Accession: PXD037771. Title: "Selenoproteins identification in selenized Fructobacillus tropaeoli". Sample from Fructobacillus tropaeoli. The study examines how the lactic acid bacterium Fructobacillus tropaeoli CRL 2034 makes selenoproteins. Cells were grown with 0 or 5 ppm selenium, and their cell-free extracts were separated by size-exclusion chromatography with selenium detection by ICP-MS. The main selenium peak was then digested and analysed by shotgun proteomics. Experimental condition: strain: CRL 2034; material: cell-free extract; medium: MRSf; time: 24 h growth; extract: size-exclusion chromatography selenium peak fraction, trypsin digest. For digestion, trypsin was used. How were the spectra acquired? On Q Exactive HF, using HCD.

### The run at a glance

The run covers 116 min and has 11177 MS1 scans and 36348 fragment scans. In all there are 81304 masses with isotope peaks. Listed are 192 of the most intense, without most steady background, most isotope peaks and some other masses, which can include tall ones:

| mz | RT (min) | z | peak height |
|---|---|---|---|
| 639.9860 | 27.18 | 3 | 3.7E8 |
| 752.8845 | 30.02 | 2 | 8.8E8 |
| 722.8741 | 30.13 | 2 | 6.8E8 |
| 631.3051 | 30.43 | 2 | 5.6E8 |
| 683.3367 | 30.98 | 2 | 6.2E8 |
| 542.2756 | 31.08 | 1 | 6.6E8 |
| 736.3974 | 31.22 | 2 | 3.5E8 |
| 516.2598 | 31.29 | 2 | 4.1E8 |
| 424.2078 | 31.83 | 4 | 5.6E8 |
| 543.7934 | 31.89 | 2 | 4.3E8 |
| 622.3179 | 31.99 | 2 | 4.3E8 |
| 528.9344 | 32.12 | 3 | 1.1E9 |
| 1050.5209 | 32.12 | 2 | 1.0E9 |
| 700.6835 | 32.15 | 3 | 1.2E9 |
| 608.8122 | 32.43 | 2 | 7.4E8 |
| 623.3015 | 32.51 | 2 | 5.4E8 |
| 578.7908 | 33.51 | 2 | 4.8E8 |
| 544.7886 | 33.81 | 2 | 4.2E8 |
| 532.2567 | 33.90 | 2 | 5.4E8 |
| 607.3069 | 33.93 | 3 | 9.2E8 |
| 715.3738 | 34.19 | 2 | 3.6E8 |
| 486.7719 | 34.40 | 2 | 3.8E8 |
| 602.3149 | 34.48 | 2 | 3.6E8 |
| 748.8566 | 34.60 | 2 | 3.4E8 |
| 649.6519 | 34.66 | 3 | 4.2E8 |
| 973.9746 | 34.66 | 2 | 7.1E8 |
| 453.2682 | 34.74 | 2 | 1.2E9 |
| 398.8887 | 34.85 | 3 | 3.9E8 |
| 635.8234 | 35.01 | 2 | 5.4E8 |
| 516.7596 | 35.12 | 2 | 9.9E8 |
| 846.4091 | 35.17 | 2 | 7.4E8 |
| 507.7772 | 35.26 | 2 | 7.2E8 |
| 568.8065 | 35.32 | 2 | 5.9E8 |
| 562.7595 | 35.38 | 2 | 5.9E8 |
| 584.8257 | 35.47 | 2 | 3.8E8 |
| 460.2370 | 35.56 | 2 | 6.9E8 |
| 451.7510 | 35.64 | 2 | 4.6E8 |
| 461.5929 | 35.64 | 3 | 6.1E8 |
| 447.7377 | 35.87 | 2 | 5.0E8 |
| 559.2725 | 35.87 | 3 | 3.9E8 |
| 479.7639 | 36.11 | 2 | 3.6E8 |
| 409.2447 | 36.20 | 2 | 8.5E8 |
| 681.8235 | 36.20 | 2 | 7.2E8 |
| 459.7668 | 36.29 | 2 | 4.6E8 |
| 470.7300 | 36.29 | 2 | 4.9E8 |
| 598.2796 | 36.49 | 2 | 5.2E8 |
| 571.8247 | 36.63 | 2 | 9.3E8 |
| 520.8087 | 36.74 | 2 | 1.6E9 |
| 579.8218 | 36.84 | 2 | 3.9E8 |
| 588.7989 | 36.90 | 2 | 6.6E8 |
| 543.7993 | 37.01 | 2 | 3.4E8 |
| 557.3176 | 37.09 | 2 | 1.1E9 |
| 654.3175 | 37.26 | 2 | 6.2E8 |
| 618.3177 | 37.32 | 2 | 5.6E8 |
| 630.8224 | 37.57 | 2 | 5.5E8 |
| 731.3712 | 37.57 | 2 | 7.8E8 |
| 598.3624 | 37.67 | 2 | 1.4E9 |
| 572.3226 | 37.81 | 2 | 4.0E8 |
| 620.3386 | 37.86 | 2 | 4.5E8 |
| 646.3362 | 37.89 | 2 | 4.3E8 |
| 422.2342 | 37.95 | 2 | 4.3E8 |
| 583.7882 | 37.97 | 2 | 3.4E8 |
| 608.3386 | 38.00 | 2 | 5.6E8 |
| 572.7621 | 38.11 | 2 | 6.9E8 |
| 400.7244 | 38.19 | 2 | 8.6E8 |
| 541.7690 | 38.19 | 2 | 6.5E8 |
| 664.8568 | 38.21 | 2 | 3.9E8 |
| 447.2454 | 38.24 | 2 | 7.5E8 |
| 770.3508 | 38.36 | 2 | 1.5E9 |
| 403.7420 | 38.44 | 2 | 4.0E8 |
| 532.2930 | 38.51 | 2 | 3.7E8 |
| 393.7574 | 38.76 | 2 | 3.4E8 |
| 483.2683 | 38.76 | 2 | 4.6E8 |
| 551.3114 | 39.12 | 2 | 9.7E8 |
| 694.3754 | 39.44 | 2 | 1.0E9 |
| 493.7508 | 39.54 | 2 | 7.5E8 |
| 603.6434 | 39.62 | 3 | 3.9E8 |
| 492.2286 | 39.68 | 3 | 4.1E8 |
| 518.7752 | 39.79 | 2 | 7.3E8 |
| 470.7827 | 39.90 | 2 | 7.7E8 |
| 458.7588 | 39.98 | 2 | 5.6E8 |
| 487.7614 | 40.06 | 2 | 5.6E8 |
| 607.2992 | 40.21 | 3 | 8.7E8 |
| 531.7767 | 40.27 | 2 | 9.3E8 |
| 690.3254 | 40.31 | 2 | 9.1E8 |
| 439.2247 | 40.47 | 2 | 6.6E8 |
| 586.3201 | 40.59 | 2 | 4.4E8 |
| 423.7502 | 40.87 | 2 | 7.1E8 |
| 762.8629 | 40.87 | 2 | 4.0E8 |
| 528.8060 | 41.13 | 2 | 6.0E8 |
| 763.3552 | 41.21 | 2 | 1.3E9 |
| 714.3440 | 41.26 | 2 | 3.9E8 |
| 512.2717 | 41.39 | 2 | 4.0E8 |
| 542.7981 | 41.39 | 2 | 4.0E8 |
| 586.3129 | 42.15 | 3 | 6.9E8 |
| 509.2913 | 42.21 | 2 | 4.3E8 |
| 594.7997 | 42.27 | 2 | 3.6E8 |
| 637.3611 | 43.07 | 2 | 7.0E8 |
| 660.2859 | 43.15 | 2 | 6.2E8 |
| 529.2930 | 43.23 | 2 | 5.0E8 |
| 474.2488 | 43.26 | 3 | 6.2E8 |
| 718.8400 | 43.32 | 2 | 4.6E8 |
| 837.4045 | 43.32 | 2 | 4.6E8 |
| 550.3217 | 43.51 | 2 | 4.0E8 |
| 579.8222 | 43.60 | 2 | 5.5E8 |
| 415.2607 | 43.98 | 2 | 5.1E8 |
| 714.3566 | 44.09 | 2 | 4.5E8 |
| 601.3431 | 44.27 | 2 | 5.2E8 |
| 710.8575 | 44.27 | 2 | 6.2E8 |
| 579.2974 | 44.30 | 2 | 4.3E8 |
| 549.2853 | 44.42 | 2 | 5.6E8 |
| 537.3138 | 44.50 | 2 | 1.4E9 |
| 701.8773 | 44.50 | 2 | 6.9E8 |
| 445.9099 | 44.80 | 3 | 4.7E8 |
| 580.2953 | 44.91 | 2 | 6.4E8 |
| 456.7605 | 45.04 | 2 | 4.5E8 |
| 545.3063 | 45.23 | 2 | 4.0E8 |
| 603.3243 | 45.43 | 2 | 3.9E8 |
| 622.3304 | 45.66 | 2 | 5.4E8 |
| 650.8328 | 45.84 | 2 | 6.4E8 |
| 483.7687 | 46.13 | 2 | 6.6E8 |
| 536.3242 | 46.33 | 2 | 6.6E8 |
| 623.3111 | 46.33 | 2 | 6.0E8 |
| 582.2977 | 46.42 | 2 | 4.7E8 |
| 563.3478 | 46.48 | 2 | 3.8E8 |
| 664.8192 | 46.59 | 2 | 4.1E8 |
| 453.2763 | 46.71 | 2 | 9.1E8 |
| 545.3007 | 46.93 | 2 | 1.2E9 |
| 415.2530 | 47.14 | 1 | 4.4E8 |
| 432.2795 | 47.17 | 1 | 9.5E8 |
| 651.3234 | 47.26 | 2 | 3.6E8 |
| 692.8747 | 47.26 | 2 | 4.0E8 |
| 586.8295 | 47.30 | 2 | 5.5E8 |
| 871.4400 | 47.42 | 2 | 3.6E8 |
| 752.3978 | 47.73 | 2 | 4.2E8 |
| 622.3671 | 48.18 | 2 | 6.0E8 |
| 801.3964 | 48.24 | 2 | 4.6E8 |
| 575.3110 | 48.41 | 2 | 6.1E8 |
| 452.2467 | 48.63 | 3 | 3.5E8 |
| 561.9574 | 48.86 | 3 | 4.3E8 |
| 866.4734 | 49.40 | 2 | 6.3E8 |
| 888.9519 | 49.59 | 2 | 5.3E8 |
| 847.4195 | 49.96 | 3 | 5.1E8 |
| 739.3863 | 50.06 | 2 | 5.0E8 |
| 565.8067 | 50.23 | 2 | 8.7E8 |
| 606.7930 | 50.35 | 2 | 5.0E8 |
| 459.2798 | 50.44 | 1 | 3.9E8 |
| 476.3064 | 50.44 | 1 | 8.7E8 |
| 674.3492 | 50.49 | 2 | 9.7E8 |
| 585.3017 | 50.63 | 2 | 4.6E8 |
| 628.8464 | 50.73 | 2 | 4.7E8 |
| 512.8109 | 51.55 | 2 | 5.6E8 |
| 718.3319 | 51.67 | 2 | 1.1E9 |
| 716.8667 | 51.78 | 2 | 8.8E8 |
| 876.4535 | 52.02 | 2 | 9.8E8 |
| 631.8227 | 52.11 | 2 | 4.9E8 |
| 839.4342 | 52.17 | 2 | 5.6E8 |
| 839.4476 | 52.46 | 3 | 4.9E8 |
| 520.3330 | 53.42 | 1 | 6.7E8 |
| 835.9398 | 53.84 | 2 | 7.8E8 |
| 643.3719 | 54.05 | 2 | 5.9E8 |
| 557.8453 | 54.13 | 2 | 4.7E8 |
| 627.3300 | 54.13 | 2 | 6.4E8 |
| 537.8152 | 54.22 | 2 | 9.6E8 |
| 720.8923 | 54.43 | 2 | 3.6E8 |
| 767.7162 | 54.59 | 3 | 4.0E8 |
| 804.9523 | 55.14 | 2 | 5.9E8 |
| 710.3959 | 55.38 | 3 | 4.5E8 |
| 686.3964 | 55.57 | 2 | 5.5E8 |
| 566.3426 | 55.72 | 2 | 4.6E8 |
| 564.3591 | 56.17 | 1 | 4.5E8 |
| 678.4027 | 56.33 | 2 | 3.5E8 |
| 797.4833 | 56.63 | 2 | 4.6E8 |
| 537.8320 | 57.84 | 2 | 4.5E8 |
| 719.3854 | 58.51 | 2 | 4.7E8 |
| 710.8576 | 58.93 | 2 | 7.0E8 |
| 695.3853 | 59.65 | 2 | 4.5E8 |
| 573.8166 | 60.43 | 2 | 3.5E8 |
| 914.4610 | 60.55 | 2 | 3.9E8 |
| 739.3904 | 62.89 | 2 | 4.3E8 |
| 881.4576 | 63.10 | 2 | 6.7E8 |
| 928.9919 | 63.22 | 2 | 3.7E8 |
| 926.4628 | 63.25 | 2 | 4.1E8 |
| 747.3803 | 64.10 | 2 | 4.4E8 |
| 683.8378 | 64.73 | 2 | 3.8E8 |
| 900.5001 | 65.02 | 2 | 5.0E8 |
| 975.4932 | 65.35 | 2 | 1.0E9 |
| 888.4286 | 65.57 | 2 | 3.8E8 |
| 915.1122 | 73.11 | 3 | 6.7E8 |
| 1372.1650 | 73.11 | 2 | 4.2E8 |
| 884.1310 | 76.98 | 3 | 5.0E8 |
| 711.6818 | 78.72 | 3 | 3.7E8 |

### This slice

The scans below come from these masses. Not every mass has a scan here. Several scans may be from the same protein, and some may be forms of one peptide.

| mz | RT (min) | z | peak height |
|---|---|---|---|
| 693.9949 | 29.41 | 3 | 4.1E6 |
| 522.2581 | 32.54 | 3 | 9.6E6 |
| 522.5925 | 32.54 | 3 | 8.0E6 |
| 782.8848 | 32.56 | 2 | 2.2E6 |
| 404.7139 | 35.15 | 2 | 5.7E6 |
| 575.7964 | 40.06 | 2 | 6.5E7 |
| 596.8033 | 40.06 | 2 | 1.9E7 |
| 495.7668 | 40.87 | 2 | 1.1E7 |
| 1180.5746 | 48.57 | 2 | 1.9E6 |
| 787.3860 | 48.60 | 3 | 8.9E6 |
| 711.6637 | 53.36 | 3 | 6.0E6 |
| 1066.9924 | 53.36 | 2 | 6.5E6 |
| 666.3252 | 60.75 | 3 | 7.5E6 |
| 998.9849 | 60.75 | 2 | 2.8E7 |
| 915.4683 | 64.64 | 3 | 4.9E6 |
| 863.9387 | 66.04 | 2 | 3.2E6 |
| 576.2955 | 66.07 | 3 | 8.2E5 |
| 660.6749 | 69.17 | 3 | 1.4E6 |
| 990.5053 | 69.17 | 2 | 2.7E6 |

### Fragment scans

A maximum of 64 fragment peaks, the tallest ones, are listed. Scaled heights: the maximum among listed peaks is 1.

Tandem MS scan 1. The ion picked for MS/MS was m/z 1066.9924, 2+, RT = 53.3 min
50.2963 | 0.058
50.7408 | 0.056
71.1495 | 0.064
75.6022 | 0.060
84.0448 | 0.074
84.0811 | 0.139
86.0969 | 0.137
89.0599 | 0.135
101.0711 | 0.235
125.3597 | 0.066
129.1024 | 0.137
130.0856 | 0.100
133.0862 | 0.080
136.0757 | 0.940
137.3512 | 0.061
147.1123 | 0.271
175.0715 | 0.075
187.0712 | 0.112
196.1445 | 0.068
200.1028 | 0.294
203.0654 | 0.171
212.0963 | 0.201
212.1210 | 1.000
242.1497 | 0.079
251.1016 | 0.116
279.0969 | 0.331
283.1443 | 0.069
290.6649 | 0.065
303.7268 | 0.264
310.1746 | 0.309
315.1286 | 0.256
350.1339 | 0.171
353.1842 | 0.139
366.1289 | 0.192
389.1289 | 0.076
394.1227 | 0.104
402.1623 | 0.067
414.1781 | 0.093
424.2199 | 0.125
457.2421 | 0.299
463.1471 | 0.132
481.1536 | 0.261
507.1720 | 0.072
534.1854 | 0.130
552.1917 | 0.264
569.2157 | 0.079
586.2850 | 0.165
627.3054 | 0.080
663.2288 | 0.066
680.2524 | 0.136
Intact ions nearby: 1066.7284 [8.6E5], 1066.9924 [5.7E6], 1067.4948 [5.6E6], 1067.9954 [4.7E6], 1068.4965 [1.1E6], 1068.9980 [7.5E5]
What each peak is: y1 = 147.1123, y2 = 310.1746, y3 = 457.2421, y4 = 586.2850, b2 = 203.0654, b3 = 366.1289, b4 = 481.1536, b5 = 552.1917, b6 = 680.2524, y1-H2O = 129.1024, y1-NH3 = 130.0856, b4-H2O = 463.1471, b5-H2O = 534.1854, b6-NH3 = 663.2288, a2 = 175.0715, int. DA = 187.0712, int. AQ = 200.1028, int. QL = 242.1497, int. DY-CO = 251.1016, int. DY = 279.0969, int. DAQ = 315.1286, int. YDA = 350.1339, int. DYD = 394.1227, Imm-E-H2O = 84.0448, Imm-K-NH3 = 84.0811, Imm-L/I = 86.0969, Imm-Q = 101.0711, Imm-Y = 136.0757
Matches: {"SDYDAQLQAAQEQVEFYK": 0.99}

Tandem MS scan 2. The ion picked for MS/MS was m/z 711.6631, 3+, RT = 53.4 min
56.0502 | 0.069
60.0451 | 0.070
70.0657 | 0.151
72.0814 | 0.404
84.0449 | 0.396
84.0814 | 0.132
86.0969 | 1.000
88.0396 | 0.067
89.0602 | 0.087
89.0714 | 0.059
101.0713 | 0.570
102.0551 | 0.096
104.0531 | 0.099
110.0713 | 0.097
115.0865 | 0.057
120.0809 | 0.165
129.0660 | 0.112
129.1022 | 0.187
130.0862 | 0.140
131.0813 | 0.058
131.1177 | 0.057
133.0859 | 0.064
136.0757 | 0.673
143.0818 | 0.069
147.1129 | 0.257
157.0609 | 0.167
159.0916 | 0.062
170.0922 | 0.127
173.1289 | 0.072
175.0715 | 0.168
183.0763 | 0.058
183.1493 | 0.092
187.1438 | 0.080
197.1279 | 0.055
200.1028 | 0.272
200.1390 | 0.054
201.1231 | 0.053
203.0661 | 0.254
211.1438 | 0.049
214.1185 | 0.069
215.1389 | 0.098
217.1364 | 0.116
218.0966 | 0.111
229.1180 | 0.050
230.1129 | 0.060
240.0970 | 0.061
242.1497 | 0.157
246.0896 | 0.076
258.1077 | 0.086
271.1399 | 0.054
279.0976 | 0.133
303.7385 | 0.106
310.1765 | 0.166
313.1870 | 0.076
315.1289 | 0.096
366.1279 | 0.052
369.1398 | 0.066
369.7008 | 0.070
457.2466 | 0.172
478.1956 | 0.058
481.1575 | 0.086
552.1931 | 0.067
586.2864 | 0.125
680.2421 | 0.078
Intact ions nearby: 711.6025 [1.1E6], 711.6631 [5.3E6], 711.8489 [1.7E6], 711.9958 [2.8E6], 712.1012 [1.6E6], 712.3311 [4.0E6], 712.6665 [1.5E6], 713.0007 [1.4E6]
Same neutral mass as scan 1, at another charge and at about the same time. Recurring here: that scan's b2, b3, b4, b5, y1, y2, y3 and y4.
What each peak is: y1 = 147.1129, y2 = 310.1765, y3 = 457.2466, y4 = 586.2864, b2 = 203.0661, b3 = 366.1279, b4 = 481.1575, b5 = 552.1931, y1-H2O = 129.1022, y1-NH3 = 130.0862, a1 = 60.0451, a2 = 175.0715, int. AA-CO = 115.0865, int. AA = 143.0818, int. AQ = 200.1028, int. VE-CO = 201.1231, int. VE = 229.1180, int. QE-CO = 230.1129, int. QE-H2O = 240.0970, int. QL = 242.1497, int. QE = 258.1077, int. QAA = 271.1399, int. DY = 279.0976, int. AQL = 313.1870, int. DAQ = 315.1289, int. YDAQ = 478.1956, Imm-V = 72.0814, Imm-E-H2O = 84.0449, Imm-K-NH3 = 84.0814, Imm-L/I = 86.0969, Imm-D = 88.0396, Imm-Q = 101.0713, Imm-E = 102.0551, Imm-F = 120.0809, Imm-Y = 136.0757
Matches: {"SDYDAQLQAAQEQVEFYK": 0.99}

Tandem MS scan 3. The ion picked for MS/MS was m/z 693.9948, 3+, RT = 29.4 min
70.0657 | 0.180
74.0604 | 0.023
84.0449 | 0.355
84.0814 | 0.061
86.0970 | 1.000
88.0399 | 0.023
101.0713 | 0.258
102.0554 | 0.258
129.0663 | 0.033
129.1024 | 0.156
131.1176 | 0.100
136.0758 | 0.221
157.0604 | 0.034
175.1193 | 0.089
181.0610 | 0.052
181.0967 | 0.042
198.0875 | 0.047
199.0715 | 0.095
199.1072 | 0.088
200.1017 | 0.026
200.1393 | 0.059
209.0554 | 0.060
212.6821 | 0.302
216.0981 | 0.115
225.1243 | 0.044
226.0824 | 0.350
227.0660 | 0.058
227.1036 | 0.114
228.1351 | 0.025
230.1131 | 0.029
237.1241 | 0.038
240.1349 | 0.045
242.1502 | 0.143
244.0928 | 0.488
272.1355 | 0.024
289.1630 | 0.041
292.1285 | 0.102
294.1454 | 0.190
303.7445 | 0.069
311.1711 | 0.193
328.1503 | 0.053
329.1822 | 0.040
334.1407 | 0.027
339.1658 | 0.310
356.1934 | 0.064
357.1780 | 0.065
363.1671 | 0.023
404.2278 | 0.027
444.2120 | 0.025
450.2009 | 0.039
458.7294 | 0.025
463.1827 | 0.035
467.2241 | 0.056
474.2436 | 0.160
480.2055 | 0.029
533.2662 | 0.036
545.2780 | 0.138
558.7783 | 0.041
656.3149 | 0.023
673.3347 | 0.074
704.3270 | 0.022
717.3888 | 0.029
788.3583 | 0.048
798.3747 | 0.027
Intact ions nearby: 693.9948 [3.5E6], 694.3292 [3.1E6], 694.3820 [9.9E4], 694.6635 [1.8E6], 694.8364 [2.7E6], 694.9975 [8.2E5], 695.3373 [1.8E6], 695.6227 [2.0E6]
What each peak is: y1 = 175.1193, y2 = 289.1630, y4 = 474.2436, y5 = 545.2780, y6 = 673.3347, y7 = 788.3583, y8++ = 458.7294, y10++ = 558.7783, y14++ = 798.3747, b2 = 244.0928, b3 = 357.1780, b12++ = 704.3270, y2-NH3 = 272.1355, y6-NH3 = 656.3149, b2-H2O = 226.0824, b2-NH3 = 227.0660, b3-H2O = 339.1658, b4-H2O = 467.2241, a1 = 102.0554, a2 = 216.0981, a3 = 329.1822, int. AG = 129.0663, int. QA = 200.1017, int. NL-CO = 200.1393, int. NL = 228.1351, int. LQ = 242.1502, int. YQ = 292.1285, int. NLQ = 356.1934, int. YQA = 363.1671, int. AEKD = 444.2120, Imm-T = 74.0604, Imm-E-H2O = 84.0449, Imm-K-NH3 = 84.0814, Imm-L/I = 86.0970, Imm-D = 88.0399, Imm-Q = 101.0713, Imm-Y = 136.0758
Matches: {"ENLQSTYQAEKDQAGQNR": 0.99}

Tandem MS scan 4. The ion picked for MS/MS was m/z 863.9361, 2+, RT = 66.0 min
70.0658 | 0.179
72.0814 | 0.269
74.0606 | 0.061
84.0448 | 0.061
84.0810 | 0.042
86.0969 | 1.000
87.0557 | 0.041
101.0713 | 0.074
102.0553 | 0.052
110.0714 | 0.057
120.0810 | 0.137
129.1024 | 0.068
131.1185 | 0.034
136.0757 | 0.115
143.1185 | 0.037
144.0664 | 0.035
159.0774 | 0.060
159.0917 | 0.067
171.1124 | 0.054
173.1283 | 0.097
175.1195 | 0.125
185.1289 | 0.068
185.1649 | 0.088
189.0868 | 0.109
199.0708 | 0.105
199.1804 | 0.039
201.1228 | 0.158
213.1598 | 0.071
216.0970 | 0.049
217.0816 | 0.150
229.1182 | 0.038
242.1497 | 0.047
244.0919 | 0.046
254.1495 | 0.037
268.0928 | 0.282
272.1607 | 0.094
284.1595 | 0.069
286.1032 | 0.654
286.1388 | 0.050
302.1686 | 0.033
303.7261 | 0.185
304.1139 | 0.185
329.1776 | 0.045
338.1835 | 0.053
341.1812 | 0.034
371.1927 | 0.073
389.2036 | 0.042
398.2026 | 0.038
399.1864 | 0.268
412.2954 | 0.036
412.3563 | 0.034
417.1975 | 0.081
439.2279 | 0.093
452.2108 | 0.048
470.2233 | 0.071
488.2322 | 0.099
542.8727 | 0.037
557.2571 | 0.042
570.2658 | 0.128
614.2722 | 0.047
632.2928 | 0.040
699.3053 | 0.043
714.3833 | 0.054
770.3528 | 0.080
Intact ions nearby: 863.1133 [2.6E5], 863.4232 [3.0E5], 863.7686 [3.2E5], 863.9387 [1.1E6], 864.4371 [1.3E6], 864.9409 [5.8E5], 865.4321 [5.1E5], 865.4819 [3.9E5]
What each peak is: y1 = 175.1195, y2 = 338.1835, y3 = 439.2279, y4 = 570.2658, y5 = 699.3053, y6 = 770.3528, b2 = 217.0816, b3 = 304.1139, b4 = 417.1975, b5 = 488.2322, b7 = 632.2928, b2-H2O = 199.0708, b3-H2O = 286.1032, b4-H2O = 399.1864, b5-H2O = 470.2233, b6-H2O = 557.2571, b7-H2O = 614.2722, a2 = 189.0868, a4 = 389.2036, int. GI-CO = 143.1185, int. AS = 159.0774, int. GI = 171.1124, int. SL-CO = 173.1283, int. LA = 185.1289, int. IV-CO = 185.1649, int. SL = 201.1228, int. IV = 213.1598, int. ASG = 216.0970, int. SLA-H2O = 254.1495, int. SLA = 272.1607, int. TSL-H2O = 284.1595, int. TSL = 302.1686, Imm-V = 72.0814, Imm-T = 74.0606, Imm-E-H2O = 84.0448, Imm-L/I = 86.0969, Imm-E = 102.0553, Imm-Y = 136.0757
Matches: {"DTSLASGIVLAEMTYR": 0.99}

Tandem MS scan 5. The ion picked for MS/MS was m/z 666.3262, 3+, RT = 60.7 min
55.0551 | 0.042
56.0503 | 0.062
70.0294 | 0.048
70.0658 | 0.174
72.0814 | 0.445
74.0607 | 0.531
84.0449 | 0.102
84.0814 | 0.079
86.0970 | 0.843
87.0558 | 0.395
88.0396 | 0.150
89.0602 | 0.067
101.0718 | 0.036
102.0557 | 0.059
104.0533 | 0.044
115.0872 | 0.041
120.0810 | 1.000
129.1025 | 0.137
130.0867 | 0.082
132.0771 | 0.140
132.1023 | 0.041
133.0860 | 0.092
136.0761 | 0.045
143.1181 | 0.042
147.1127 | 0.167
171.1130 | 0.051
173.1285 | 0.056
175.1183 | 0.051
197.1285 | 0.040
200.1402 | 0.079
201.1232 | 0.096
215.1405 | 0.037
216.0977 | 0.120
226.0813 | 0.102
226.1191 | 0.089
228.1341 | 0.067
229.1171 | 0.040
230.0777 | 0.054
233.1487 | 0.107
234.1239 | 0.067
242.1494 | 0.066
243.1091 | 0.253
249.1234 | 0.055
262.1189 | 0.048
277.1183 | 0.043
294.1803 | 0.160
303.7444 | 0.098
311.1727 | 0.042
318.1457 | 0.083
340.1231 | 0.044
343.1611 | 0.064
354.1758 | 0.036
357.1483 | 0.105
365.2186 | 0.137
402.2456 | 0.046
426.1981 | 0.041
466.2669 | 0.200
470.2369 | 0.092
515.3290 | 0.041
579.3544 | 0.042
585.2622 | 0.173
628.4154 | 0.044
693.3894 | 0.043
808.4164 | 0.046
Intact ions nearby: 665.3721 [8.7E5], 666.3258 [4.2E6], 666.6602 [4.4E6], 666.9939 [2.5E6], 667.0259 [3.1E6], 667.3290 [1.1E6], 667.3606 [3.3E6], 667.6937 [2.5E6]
What each peak is: y1 = 147.1127, y1++ = 74.0607, y2 = 294.1803, y3 = 365.2186, y4 = 466.2669, y5 = 579.3544, y6 = 693.3894, y7 = 808.4164, b2 = 243.1091, b3 = 357.1483, b4 = 470.2369, b5 = 585.2622, y1-H2O = 129.1025, y1-NH3 = 130.0867, b2-NH3 = 226.0813, b3-NH3 = 340.1231, a1 = 87.0558, int. IT-H2O = 197.1285, int. NI-CO = 200.1402, int. ID-CO = 201.1232, int. IT = 215.1405, int. TN = 216.0977, int. NI = 228.1341, int. ID = 229.1171, int. DN = 230.0777, int. NF-CO = 234.1239, int. FE-CO = 249.1234, int. NF = 262.1189, int. FE = 277.1183, int. NID = 343.1611, Imm-E-H2O = 84.0449, Imm-K-NH3 = 84.0814, Imm-L/I = 86.0970, Imm-D = 88.0396, Imm-Q = 101.0718, Imm-E = 102.0557, Imm-F = 120.0810
Matches: {"NQNIDITNFEDNITAFK": 0.99}

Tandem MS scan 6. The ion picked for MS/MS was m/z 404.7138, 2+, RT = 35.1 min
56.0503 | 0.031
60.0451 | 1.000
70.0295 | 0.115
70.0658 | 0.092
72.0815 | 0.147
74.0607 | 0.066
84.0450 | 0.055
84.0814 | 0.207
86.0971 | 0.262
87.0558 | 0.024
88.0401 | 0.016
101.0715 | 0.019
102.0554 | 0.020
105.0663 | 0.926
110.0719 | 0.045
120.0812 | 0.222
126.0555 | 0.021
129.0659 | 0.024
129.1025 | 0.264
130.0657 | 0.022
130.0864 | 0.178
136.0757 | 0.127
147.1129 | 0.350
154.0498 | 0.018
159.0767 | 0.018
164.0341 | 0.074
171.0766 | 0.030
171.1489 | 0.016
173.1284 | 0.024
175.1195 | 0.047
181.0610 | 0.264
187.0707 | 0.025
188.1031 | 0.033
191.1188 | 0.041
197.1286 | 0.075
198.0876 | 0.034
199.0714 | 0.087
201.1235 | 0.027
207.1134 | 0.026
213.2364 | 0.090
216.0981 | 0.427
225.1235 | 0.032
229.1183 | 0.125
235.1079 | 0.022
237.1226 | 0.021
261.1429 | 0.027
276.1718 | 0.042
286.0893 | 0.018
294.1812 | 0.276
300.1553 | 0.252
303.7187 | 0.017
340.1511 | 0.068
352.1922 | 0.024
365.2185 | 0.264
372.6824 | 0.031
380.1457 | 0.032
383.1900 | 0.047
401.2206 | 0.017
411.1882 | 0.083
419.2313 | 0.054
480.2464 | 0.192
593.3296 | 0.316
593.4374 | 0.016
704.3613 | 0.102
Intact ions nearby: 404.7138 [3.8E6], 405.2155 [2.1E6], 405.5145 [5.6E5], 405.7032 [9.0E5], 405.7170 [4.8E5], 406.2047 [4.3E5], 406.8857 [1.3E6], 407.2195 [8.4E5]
What each peak is: y1 = 147.1129, y2 = 294.1812, y3 = 365.2185, y4 = 480.2464, y5 = 593.3296, b2 = 216.0981, y1-H2O = 129.1025, y1-NH3 = 130.0864, y2-H2O = 276.1718, y6-NH3 = 704.3613, y6-H2O++ = 352.1922, b2-H2O = 198.0876, b2-NH3 = 199.0714, a1 = 60.0451, a2 = 188.1031, int. DA-CO = 159.0767, int. DA = 187.0707, int. LD-CO = 201.1235, int. LD = 229.1183, int. LDA = 300.1553, Imm-Q-NH3 = 84.0450, Imm-K-NH3 = 84.0814, Imm-L/I = 86.0971, Imm-D = 88.0401, Imm-Q = 101.0715, Imm-F = 120.0812
Matches: {"SQLDAFK": 0.99}

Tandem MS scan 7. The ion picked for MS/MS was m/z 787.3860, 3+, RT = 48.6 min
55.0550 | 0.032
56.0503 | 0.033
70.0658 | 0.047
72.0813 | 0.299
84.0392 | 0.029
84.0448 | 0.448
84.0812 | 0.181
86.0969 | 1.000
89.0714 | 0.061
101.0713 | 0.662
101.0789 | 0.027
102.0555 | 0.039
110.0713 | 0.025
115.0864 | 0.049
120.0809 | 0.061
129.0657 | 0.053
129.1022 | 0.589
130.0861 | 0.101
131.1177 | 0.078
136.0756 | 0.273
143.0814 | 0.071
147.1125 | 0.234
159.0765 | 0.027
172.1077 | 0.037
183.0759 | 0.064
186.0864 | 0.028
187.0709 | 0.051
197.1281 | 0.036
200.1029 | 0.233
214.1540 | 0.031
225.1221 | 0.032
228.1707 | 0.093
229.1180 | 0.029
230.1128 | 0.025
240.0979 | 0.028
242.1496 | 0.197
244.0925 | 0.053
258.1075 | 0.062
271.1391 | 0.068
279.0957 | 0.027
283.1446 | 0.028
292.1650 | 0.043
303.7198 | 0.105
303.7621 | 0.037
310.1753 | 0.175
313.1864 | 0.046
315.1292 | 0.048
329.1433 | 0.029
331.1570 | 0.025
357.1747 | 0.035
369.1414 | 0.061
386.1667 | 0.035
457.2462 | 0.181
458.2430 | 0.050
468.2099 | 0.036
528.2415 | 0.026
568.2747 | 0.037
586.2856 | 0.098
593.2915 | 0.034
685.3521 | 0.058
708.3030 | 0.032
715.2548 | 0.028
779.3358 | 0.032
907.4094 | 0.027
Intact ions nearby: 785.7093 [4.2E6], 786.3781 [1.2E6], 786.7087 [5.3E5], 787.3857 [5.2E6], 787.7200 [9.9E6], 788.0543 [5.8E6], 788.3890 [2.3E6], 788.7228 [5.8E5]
Relative to scan 1, this peptide measures about 227.17 Da heavier. The peaks in common include that scan's y1, y2, y3 and y4. Moved by the same mass: that scan's b3 to 593.2915 (b5 here), b6 to 907.4094 (b8 here).
What each peak is: y1 = 147.1125, y2 = 310.1753, y3 = 457.2462, y4 = 586.2856, y5 = 685.3521, b2 = 228.1707, b5 = 593.2915, b8 = 907.4094, y1-H2O = 129.1022, y1-NH3 = 130.0861, y2-H2O = 292.1650, y4-H2O = 568.2747, int. QAA = 271.1391, int. AQL = 313.1864, int. DAQ = 315.1292, int. AQE = 329.1433, int. EQV = 357.1747, int. QEQ = 386.1667, Imm-V = 72.0813, Imm-E-H2O = 84.0448, Imm-K-NH3 = 84.0812, Imm-L/I = 86.0969, Imm-Q = 101.0713, Imm-E = 102.0555, Imm-F = 120.0809, Imm-Y = 136.0756
Matches: {"VKSDYDAQLQAAQEQVEFYK": 0.90}

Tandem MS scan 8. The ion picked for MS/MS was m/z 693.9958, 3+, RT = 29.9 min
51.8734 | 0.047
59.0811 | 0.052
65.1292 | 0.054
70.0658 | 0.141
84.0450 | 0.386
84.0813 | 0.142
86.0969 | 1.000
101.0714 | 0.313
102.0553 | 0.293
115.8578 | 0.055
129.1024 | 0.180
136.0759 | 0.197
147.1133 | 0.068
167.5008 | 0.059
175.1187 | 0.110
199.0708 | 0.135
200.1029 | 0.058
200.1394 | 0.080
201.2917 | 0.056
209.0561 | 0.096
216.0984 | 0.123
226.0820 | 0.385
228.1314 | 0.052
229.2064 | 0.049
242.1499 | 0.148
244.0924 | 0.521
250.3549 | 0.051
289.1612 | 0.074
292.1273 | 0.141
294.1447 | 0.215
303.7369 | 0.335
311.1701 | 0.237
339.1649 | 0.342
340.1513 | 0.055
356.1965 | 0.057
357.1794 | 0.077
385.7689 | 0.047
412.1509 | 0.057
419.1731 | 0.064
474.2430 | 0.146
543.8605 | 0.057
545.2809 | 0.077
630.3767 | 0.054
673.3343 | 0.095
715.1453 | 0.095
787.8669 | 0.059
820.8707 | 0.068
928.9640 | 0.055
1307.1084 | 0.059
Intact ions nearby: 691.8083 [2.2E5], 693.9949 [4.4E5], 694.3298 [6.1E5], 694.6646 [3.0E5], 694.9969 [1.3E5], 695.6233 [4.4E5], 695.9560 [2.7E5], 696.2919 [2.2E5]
Same precursor as scan 3 and at about the same time. The peaks in common include scan 3's b2, b3, y1, y2, y4, y5 and y6.
What each peak is: y1 = 175.1187, y2 = 289.1612, y4 = 474.2430, y5 = 545.2809, y6 = 673.3343, b2 = 244.0924, b3 = 357.1794, b2-H2O = 226.0820, b3-H2O = 339.1649, b3-NH3 = 340.1513, a1 = 102.0553, a2 = 216.0984, int. QA = 200.1029, int. LQ = 242.1499, int. YQ = 292.1273, Imm-E-H2O = 84.0450, Imm-K-NH3 = 84.0813, Imm-L/I = 86.0969, Imm-Q = 101.0714, Imm-Y = 136.0759
Matches: {"ENLQSTYQAEKDQAGQNR": 0.90}

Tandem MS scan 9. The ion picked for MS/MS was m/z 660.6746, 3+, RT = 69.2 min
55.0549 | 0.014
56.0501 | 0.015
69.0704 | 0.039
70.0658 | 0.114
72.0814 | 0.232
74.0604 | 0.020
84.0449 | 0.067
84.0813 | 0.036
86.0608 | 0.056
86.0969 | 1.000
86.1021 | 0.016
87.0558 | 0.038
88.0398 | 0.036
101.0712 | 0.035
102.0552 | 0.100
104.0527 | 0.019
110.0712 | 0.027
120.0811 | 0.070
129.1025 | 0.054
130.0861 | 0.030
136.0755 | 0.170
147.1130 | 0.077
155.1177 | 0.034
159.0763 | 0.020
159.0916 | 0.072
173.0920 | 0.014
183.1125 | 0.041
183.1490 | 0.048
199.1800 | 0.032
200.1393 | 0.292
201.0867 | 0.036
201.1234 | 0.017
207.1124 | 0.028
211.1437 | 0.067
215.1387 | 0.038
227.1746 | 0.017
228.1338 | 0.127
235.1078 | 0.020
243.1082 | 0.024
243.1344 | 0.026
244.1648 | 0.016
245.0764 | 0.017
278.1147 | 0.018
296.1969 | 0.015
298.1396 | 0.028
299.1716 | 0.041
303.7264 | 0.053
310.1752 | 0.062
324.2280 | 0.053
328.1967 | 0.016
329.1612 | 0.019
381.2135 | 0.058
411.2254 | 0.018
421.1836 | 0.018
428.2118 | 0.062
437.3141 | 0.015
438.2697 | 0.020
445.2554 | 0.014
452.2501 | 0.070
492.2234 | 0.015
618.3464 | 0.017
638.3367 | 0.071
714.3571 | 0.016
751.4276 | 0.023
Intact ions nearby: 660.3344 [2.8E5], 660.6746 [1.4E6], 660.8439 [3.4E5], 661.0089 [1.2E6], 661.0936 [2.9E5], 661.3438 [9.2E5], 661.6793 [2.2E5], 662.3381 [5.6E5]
What each peak is: y1 = 147.1130, y1++ = 74.0604, y2 = 310.1752, y3 = 381.2135, y4 = 452.2501, y5 = 638.3367, b2 = 228.1338, b3 = 299.1716, b4 = 428.2118, b7 = 751.4276, y1-H2O = 129.1025, y1-NH3 = 130.0861, a1 = 87.0558, a2 = 200.1393, int. AE-CO = 173.0920, int. PL-CO = 183.1490, int. LL-CO = 199.1800, int. AE = 201.0867, int. AY-CO = 207.1124, int. PL = 211.1437, int. IE-CO = 215.1387, int. LL = 227.1746, int. AY = 235.1078, int. IE = 243.1344, int. ED = 245.0764, int. AEP = 298.1396, int. PLL = 324.2280, int. WAA = 329.1612, int. IAEP = 411.2254, int. AYW = 421.1836, int. PLLI = 437.3141, int. AYWA = 492.2234, Imm-P = 70.0658, Imm-E-H2O = 84.0449, Imm-K-NH3 = 84.0813, Imm-L/I = 86.0969, Imm-D = 88.0398, Imm-E = 102.0552, Imm-Y = 136.0755, Imm-W = 159.0916
Matches: {"NIAEPLLIEDAYWAAYK": 0.99}

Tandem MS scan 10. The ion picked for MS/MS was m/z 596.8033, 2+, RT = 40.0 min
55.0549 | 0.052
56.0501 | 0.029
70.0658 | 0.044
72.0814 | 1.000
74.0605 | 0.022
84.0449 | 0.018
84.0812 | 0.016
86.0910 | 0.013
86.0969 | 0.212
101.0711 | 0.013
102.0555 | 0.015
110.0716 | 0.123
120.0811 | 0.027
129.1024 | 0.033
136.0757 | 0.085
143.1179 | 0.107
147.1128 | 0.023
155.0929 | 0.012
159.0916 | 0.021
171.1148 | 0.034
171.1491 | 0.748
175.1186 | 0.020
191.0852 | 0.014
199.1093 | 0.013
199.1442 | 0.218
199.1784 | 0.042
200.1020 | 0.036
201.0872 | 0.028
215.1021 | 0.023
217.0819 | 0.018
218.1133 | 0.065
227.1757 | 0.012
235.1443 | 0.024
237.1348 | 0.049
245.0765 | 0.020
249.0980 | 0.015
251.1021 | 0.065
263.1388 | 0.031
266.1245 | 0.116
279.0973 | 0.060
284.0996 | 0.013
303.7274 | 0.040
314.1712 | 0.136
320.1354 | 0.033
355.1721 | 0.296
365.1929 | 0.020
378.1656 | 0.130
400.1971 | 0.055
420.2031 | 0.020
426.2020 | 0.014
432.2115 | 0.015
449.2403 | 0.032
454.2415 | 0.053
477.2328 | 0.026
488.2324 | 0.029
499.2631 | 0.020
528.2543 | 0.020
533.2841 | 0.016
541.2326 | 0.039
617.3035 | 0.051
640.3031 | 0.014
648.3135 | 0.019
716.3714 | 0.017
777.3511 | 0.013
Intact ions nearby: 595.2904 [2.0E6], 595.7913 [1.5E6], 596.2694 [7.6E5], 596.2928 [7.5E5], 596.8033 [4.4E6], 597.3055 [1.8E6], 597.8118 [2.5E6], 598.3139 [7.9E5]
What each peak is: y2 = 218.1133, y3 = 355.1721, y4 = 454.2415, y5 = 617.3035, y6 = 716.3714, b2 = 199.1442, b3 = 314.1712, b4 = 477.2328, y2-H2O = 200.1020, y2-NH3 = 201.0872, a2 = 171.1491, a4 = 449.2403, int. VD = 215.1021, int. YV-CO = 235.1443, int. VH = 237.1348, int. DY-CO = 251.1021, int. YV = 263.1388, int. HQ = 266.1245, int. DY = 279.0973, int. VHQ = 365.1929, int. VDY = 378.1656, int. YVH = 400.1971, int. YVY = 426.2020, int. VYVH = 499.2631, int. YVHQ = 528.2543, int. DYVY = 541.2326, Imm-V = 72.0814, Imm-Q-NH3 = 84.0449, Imm-Q = 101.0711, Imm-H = 110.0716, Imm-Y = 136.0757
Matches: {"VVDYVYVHQA": 0.99}

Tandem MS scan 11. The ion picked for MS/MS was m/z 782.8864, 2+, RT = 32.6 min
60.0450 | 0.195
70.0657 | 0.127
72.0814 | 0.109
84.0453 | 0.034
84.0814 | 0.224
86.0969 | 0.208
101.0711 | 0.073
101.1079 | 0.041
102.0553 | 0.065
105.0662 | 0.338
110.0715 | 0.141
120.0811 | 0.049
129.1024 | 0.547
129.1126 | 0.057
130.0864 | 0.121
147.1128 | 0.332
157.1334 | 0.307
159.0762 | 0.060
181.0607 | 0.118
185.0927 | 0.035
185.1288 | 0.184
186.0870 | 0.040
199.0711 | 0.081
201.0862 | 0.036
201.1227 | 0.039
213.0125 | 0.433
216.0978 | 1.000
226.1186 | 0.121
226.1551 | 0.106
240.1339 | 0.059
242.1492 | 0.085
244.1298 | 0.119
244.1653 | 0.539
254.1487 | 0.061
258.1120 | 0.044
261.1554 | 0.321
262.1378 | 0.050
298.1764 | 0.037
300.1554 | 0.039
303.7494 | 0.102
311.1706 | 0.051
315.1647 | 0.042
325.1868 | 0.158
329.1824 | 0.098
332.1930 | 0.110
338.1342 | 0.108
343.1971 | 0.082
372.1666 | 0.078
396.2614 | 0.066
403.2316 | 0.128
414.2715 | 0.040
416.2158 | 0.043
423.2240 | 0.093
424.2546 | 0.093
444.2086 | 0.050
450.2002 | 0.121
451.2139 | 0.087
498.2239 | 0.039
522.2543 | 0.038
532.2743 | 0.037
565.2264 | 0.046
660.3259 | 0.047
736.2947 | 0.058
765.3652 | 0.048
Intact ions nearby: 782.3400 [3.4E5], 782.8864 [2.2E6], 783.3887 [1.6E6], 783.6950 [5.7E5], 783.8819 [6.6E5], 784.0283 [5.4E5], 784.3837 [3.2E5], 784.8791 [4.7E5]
What each peak is: y1 = 147.1128, y2 = 261.1554, y3 = 332.1930, y4 = 403.2316, y5 = 532.2743, y6 = 660.3259, b2 = 216.0978, b3 = 329.1824, b4 = 444.2086, y1-H2O = 129.1024, y1-NH3 = 130.0864, y2-NH3 = 244.1298, y3-NH3 = 315.1647, b2-NH3 = 199.0711, b3-H2O = 311.1706, b5-NH3 = 498.2239, a1 = 60.0450, a4 = 416.2158, int. LDA = 300.1554, Imm-E-H2O = 84.0453, Imm-K-NH3 = 84.0814, Imm-L/I = 86.0969, Imm-Q = 101.0711, Imm-K = 101.1079, Imm-E = 102.0553, Imm-F = 120.0811
Matches: {"SQLDAFKDQEAANK": 0.99}

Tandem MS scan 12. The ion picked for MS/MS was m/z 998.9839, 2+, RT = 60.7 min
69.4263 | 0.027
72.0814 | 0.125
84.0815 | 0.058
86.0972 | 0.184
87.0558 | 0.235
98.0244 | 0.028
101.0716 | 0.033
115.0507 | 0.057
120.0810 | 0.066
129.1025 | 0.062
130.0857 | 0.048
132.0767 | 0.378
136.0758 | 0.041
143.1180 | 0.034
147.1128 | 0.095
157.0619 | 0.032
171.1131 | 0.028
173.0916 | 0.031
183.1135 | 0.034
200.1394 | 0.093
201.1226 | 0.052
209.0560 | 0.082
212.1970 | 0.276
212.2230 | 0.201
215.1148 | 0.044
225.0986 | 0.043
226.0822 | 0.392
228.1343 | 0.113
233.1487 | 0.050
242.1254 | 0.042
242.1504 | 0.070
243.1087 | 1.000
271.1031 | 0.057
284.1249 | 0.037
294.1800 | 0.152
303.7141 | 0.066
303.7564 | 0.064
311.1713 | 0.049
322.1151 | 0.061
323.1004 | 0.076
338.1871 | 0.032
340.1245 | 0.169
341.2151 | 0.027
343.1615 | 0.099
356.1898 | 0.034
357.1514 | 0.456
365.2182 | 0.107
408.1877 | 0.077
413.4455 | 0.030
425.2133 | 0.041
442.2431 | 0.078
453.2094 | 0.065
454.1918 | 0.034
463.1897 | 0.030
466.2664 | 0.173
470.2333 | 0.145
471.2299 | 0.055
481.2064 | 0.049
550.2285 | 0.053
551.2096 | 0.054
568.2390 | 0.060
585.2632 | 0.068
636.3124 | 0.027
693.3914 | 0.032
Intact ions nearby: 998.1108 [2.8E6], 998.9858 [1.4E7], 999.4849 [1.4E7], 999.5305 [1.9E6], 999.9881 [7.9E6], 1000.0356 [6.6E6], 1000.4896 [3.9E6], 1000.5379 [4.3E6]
Same neutral mass as scan 5, at another charge and at about the same time. Recurring here: that scan's b3, b4, b5, y1, y2, y3, y4 and y6.
What each peak is: y1 = 147.1128, y2 = 294.1800, y3 = 365.2182, y4 = 466.2664, y6 = 693.3914, b2 = 243.1087, b3 = 357.1514, b4 = 470.2333, b5 = 585.2632, y1-H2O = 129.1025, y1-NH3 = 130.0857, b2-H2O = 225.0986, b2-NH3 = 226.0822, b3-NH3 = 340.1245, b4-NH3 = 453.2094, b5-NH3 = 568.2390, a1 = 87.0558, a2 = 215.1148, a4 = 442.2431, int. TA = 173.0916, int. NI-CO = 200.1394, int. NI = 228.1343, int. NID = 343.1615, int. QNI = 356.1898, Imm-K-NH3 = 84.0815, Imm-L/I = 86.0972, Imm-Q = 101.0716, Imm-F = 120.0810
Matches: {"NQNIDITNFEDNITAFK": 0.99}

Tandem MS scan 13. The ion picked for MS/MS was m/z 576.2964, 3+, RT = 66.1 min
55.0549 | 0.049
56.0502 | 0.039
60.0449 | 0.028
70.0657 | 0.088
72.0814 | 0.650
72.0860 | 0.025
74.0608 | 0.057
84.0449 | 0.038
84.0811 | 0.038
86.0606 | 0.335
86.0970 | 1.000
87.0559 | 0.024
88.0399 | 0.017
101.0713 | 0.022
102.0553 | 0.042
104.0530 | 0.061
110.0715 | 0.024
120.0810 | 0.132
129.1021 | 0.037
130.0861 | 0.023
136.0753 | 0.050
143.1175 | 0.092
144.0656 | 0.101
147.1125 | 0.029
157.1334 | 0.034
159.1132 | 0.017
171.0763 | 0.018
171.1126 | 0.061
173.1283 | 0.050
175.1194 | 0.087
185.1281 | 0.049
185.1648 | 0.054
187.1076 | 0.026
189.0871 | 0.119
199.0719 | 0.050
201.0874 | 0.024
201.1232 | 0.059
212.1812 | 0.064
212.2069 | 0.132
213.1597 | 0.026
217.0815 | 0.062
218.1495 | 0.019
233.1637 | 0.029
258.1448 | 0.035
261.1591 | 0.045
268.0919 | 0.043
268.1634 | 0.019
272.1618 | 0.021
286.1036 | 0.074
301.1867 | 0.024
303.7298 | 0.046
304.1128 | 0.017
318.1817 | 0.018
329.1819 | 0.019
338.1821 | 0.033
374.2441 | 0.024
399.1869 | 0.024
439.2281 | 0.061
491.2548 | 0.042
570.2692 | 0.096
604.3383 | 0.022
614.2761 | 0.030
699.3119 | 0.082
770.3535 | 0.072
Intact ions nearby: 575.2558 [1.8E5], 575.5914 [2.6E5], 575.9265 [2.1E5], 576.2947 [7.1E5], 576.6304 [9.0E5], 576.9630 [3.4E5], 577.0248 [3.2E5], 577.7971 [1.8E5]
Same neutral mass as scan 4, at another charge and at about the same time. Recurring here: that scan's b2, b3, y1, y2, y3, y4, y5 and y6.
What each peak is: y1 = 175.1194, y2 = 338.1821, y3 = 439.2281, y4 = 570.2692, y5 = 699.3119, y6 = 770.3535, b2 = 217.0815, b3 = 304.1128, b2-H2O = 199.0719, b3-H2O = 286.1036, b4-H2O = 399.1869, b7-H2O = 614.2761, a1 = 88.0399, a2 = 189.0871, int. GI-CO = 143.1175, int. LA-CO = 157.1334, int. GI = 171.1126, int. SL-CO = 173.1283, int. LA = 185.1281, int. IV-CO = 185.1648, int. AE = 201.0874, int. SL = 201.1232, int. IV = 213.1597, int. SGI = 258.1448, int. SLA = 272.1618, int. LASG = 329.1819, Imm-S = 60.0449, Imm-V = 72.0814, Imm-T = 74.0608, Imm-E-H2O = 84.0449, Imm-L/I = 86.0970, Imm-E = 102.0553, Imm-M = 104.0530, Imm-Y = 136.0753
Matches: {"DTSLASGIVLAEMTYR": 0.99}

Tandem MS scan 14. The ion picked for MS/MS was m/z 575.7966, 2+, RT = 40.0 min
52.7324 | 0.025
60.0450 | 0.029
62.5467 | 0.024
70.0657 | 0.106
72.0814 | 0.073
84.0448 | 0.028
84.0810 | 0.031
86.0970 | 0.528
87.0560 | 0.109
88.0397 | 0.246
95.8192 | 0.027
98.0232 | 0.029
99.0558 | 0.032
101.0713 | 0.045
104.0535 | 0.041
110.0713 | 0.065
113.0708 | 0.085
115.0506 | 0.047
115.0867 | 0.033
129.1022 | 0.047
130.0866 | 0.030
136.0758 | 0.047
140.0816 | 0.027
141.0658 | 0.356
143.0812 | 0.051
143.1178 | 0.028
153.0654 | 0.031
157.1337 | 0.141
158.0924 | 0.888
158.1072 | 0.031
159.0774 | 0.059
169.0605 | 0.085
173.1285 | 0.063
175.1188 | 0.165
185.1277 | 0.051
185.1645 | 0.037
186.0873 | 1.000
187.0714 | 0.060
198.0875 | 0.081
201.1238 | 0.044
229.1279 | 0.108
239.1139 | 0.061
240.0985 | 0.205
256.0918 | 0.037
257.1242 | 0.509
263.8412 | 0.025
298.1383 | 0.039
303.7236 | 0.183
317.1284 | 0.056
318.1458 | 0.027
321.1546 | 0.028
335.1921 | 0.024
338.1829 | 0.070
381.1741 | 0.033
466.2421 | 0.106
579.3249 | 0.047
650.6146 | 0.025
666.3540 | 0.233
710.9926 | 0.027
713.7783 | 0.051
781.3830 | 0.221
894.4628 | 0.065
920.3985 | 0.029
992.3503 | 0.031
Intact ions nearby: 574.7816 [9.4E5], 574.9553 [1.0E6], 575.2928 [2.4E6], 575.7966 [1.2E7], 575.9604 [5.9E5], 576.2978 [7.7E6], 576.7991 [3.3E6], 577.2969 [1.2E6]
What each peak is: y1 = 175.1188, y2 = 338.1829, y3 = 466.2421, y4 = 579.3249, y5 = 666.3540, y6 = 781.3830, y7 = 894.4628, b2 = 186.0873, b3 = 257.1242, y2-NH3 = 321.1546, b2-NH3 = 169.0605, b3-H2O = 239.1139, b3-NH3 = 240.0985, a1 = 87.0560, a2 = 158.0924, a3 = 229.1279, int. AA-CO = 115.0867, int. AA = 143.0812, int. AL-CO = 157.1337, int. SL-CO = 173.1285, int. AL = 185.1277, int. SL = 201.1238, Imm-S = 60.0450, Imm-Q-NH3 = 84.0448, Imm-L/I = 86.0970, Imm-D = 88.0397, Imm-Q = 101.0713, Imm-Y = 136.0758
Matches: {"NAALDSLQYR": 0.99}

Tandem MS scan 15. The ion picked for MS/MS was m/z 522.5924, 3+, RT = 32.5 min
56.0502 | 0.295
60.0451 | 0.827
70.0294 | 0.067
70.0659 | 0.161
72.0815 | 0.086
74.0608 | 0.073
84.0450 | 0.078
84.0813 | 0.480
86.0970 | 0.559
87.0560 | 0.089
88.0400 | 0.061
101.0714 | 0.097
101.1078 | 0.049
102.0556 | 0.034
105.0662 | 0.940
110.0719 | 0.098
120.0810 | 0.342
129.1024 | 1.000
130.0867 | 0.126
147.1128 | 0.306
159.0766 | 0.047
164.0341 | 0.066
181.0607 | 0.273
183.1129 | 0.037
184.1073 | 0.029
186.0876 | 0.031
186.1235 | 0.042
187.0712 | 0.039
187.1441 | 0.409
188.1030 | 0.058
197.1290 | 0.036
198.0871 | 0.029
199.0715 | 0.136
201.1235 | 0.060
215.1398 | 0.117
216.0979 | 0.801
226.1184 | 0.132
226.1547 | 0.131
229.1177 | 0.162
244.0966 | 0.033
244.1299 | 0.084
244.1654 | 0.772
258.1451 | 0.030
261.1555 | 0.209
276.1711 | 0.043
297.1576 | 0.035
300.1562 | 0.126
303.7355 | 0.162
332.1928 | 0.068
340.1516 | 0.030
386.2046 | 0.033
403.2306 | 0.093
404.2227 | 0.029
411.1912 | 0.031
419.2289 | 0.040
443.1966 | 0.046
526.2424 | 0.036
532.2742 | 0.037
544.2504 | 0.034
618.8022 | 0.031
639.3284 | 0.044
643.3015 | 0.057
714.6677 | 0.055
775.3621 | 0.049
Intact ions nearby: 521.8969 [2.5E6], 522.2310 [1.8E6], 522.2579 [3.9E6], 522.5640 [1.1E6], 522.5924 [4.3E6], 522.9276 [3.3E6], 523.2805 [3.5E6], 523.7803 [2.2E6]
What each peak is: y1 = 147.1128, y1++ = 74.0608, y2 = 261.1555, y3 = 332.1928, y4 = 403.2306, y5 = 532.2742, y7 = 775.3621, y11++ = 618.8022, b2 = 216.0979, y1-H2O = 129.1024, y1-NH3 = 130.0867, y2-NH3 = 244.1299, y4-NH3 = 386.2046, y6-NH3 = 643.3015, b2-H2O = 198.0871, b2-NH3 = 199.0715, a1 = 60.0451, a2 = 188.1030, int. LDA = 300.1562, Imm-E-H2O = 84.0450, Imm-K-NH3 = 84.0813, Imm-L/I = 86.0970, Imm-N = 87.0560, Imm-D = 88.0400, Imm-Q = 101.0714, Imm-K = 101.1078, Imm-E = 102.0556, Imm-F = 120.0810
Matches: {"SQLDAFKDQEAANK via the M+1 peak": 0.99}

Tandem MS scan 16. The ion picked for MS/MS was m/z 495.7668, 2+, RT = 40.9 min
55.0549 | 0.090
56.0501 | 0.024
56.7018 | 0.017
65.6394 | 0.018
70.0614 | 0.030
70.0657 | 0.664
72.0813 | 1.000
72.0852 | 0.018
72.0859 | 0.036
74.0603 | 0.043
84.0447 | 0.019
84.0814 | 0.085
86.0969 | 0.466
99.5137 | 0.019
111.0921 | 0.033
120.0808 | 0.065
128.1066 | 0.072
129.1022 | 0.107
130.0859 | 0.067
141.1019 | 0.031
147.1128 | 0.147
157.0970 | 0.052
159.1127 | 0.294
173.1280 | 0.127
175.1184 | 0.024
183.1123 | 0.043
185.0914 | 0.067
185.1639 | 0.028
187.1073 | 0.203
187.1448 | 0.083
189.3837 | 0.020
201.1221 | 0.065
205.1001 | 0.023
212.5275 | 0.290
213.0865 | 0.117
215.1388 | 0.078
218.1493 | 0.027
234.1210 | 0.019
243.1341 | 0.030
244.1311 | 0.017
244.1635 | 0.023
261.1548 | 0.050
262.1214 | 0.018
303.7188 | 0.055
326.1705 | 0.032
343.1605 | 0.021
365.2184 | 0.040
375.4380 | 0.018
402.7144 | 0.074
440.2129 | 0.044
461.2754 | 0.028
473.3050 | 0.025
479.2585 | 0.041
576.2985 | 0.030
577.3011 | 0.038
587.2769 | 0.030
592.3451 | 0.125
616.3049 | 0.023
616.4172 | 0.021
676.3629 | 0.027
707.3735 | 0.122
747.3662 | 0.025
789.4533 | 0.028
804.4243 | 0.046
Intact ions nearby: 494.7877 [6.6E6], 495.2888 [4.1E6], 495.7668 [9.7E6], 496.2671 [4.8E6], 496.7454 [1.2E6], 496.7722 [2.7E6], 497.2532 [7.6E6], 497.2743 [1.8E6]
What each peak is: y1 = 147.1128, y2 = 218.1493, y3 = 365.2184, y4 = 479.2585, y5 = 592.3451, y6 = 707.3735, y7 = 804.4243, y7++ = 402.7144, b2 = 187.1073, y1-H2O = 129.1022, y1-NH3 = 130.0859, y2-NH3 = 201.1221, a2 = 159.1127, int. SP-CO = 157.0970, int. SP = 185.0914, int. PD = 213.0865, int. PDL = 326.1705, int. DLN = 343.1605, int. PDLN = 440.2129, Imm-P = 70.0657, Imm-V = 72.0813, Imm-K-NH3 = 84.0814, Imm-L/I = 86.0969, Imm-F = 120.0808
Matches: {"VSPDLNFAK": 0.99}

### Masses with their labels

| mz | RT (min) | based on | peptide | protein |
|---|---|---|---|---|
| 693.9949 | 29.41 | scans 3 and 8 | ENLQSTYQAEKDQAGQNR | DUF2130 domain-containing protein (A0A3F3HE62) |
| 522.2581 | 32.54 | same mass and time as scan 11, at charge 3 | SQLDAFKDQEAANK | DUF2130 domain-containing protein (A0A3F3HE62) |
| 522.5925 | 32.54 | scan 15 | SQLDAFKDQEAANK via the M+1 peak | DUF2130 domain-containing protein (A0A3F3HE62) |
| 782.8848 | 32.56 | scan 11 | SQLDAFKDQEAANK | DUF2130 domain-containing protein (A0A3F3HE62) |
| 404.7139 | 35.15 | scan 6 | SQLDAFK | DUF2130 domain-containing protein (A0A3F3HE62) |
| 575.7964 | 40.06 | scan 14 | NAALDSLQYR | DUF2130 domain-containing protein (A0A3F3HE62) |
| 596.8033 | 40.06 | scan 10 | VVDYVYVHQA | acpP |
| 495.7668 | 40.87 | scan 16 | VSPDLNFAK | acpP |
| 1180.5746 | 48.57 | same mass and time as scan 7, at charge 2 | VKSDYDAQLQAAQEQVEFYK | DUF2130 domain-containing protein (A0A3F3HE62) |
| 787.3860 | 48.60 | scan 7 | VKSDYDAQLQAAQEQVEFYK | DUF2130 domain-containing protein (A0A3F3HE62) |
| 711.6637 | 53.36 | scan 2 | SDYDAQLQAAQEQVEFYK | DUF2130 domain-containing protein (A0A3F3HE62) |
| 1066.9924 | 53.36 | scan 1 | SDYDAQLQAAQEQVEFYK | DUF2130 domain-containing protein (A0A3F3HE62) |
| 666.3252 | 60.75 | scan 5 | NQNIDITNFEDNITAFK | DUF2130 domain-containing protein (A0A3F3HE62) |
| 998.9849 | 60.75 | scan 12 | NQNIDITNFEDNITAFK | DUF2130 domain-containing protein (A0A3F3HE62) |
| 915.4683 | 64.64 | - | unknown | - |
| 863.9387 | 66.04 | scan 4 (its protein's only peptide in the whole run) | DTSLASGIVLAEMTYR | Permease component (HisM) (A0ABM9MVC1) (rests on one peptide) |
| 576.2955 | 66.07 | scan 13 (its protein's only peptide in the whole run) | DTSLASGIVLAEMTYR | Permease component (HisM) (A0ABM9MVC1) (rests on one peptide) |
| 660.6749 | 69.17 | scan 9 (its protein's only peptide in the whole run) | NIAEPLLIEDAYWAAYK | Uncharacterized protein (A0ABN9YPR1) (rests on one peptide) |
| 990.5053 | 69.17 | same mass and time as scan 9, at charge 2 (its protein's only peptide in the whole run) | NIAEPLLIEDAYWAAYK | Uncharacterized protein (A0ABN9YPR1) (rests on one peptide) |

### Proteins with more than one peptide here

- Scans 1, 2, 3, 5, 6, 7, 8, 11, 12, 14 and 15: 7 peptides of DUF2130 domain-containing protein (FTRO_0020900, A0A3F3HE62). These scans cover residues 188-201, 210-227, 255-274, 419-428 and 436-452 of its 533 residues.
- Scans 10 and 16: 2 peptides of Acyl carrier protein (acpP, A0A3F3H8F2). These scans cover residues 27-35 and 73-82 of its 82 residues.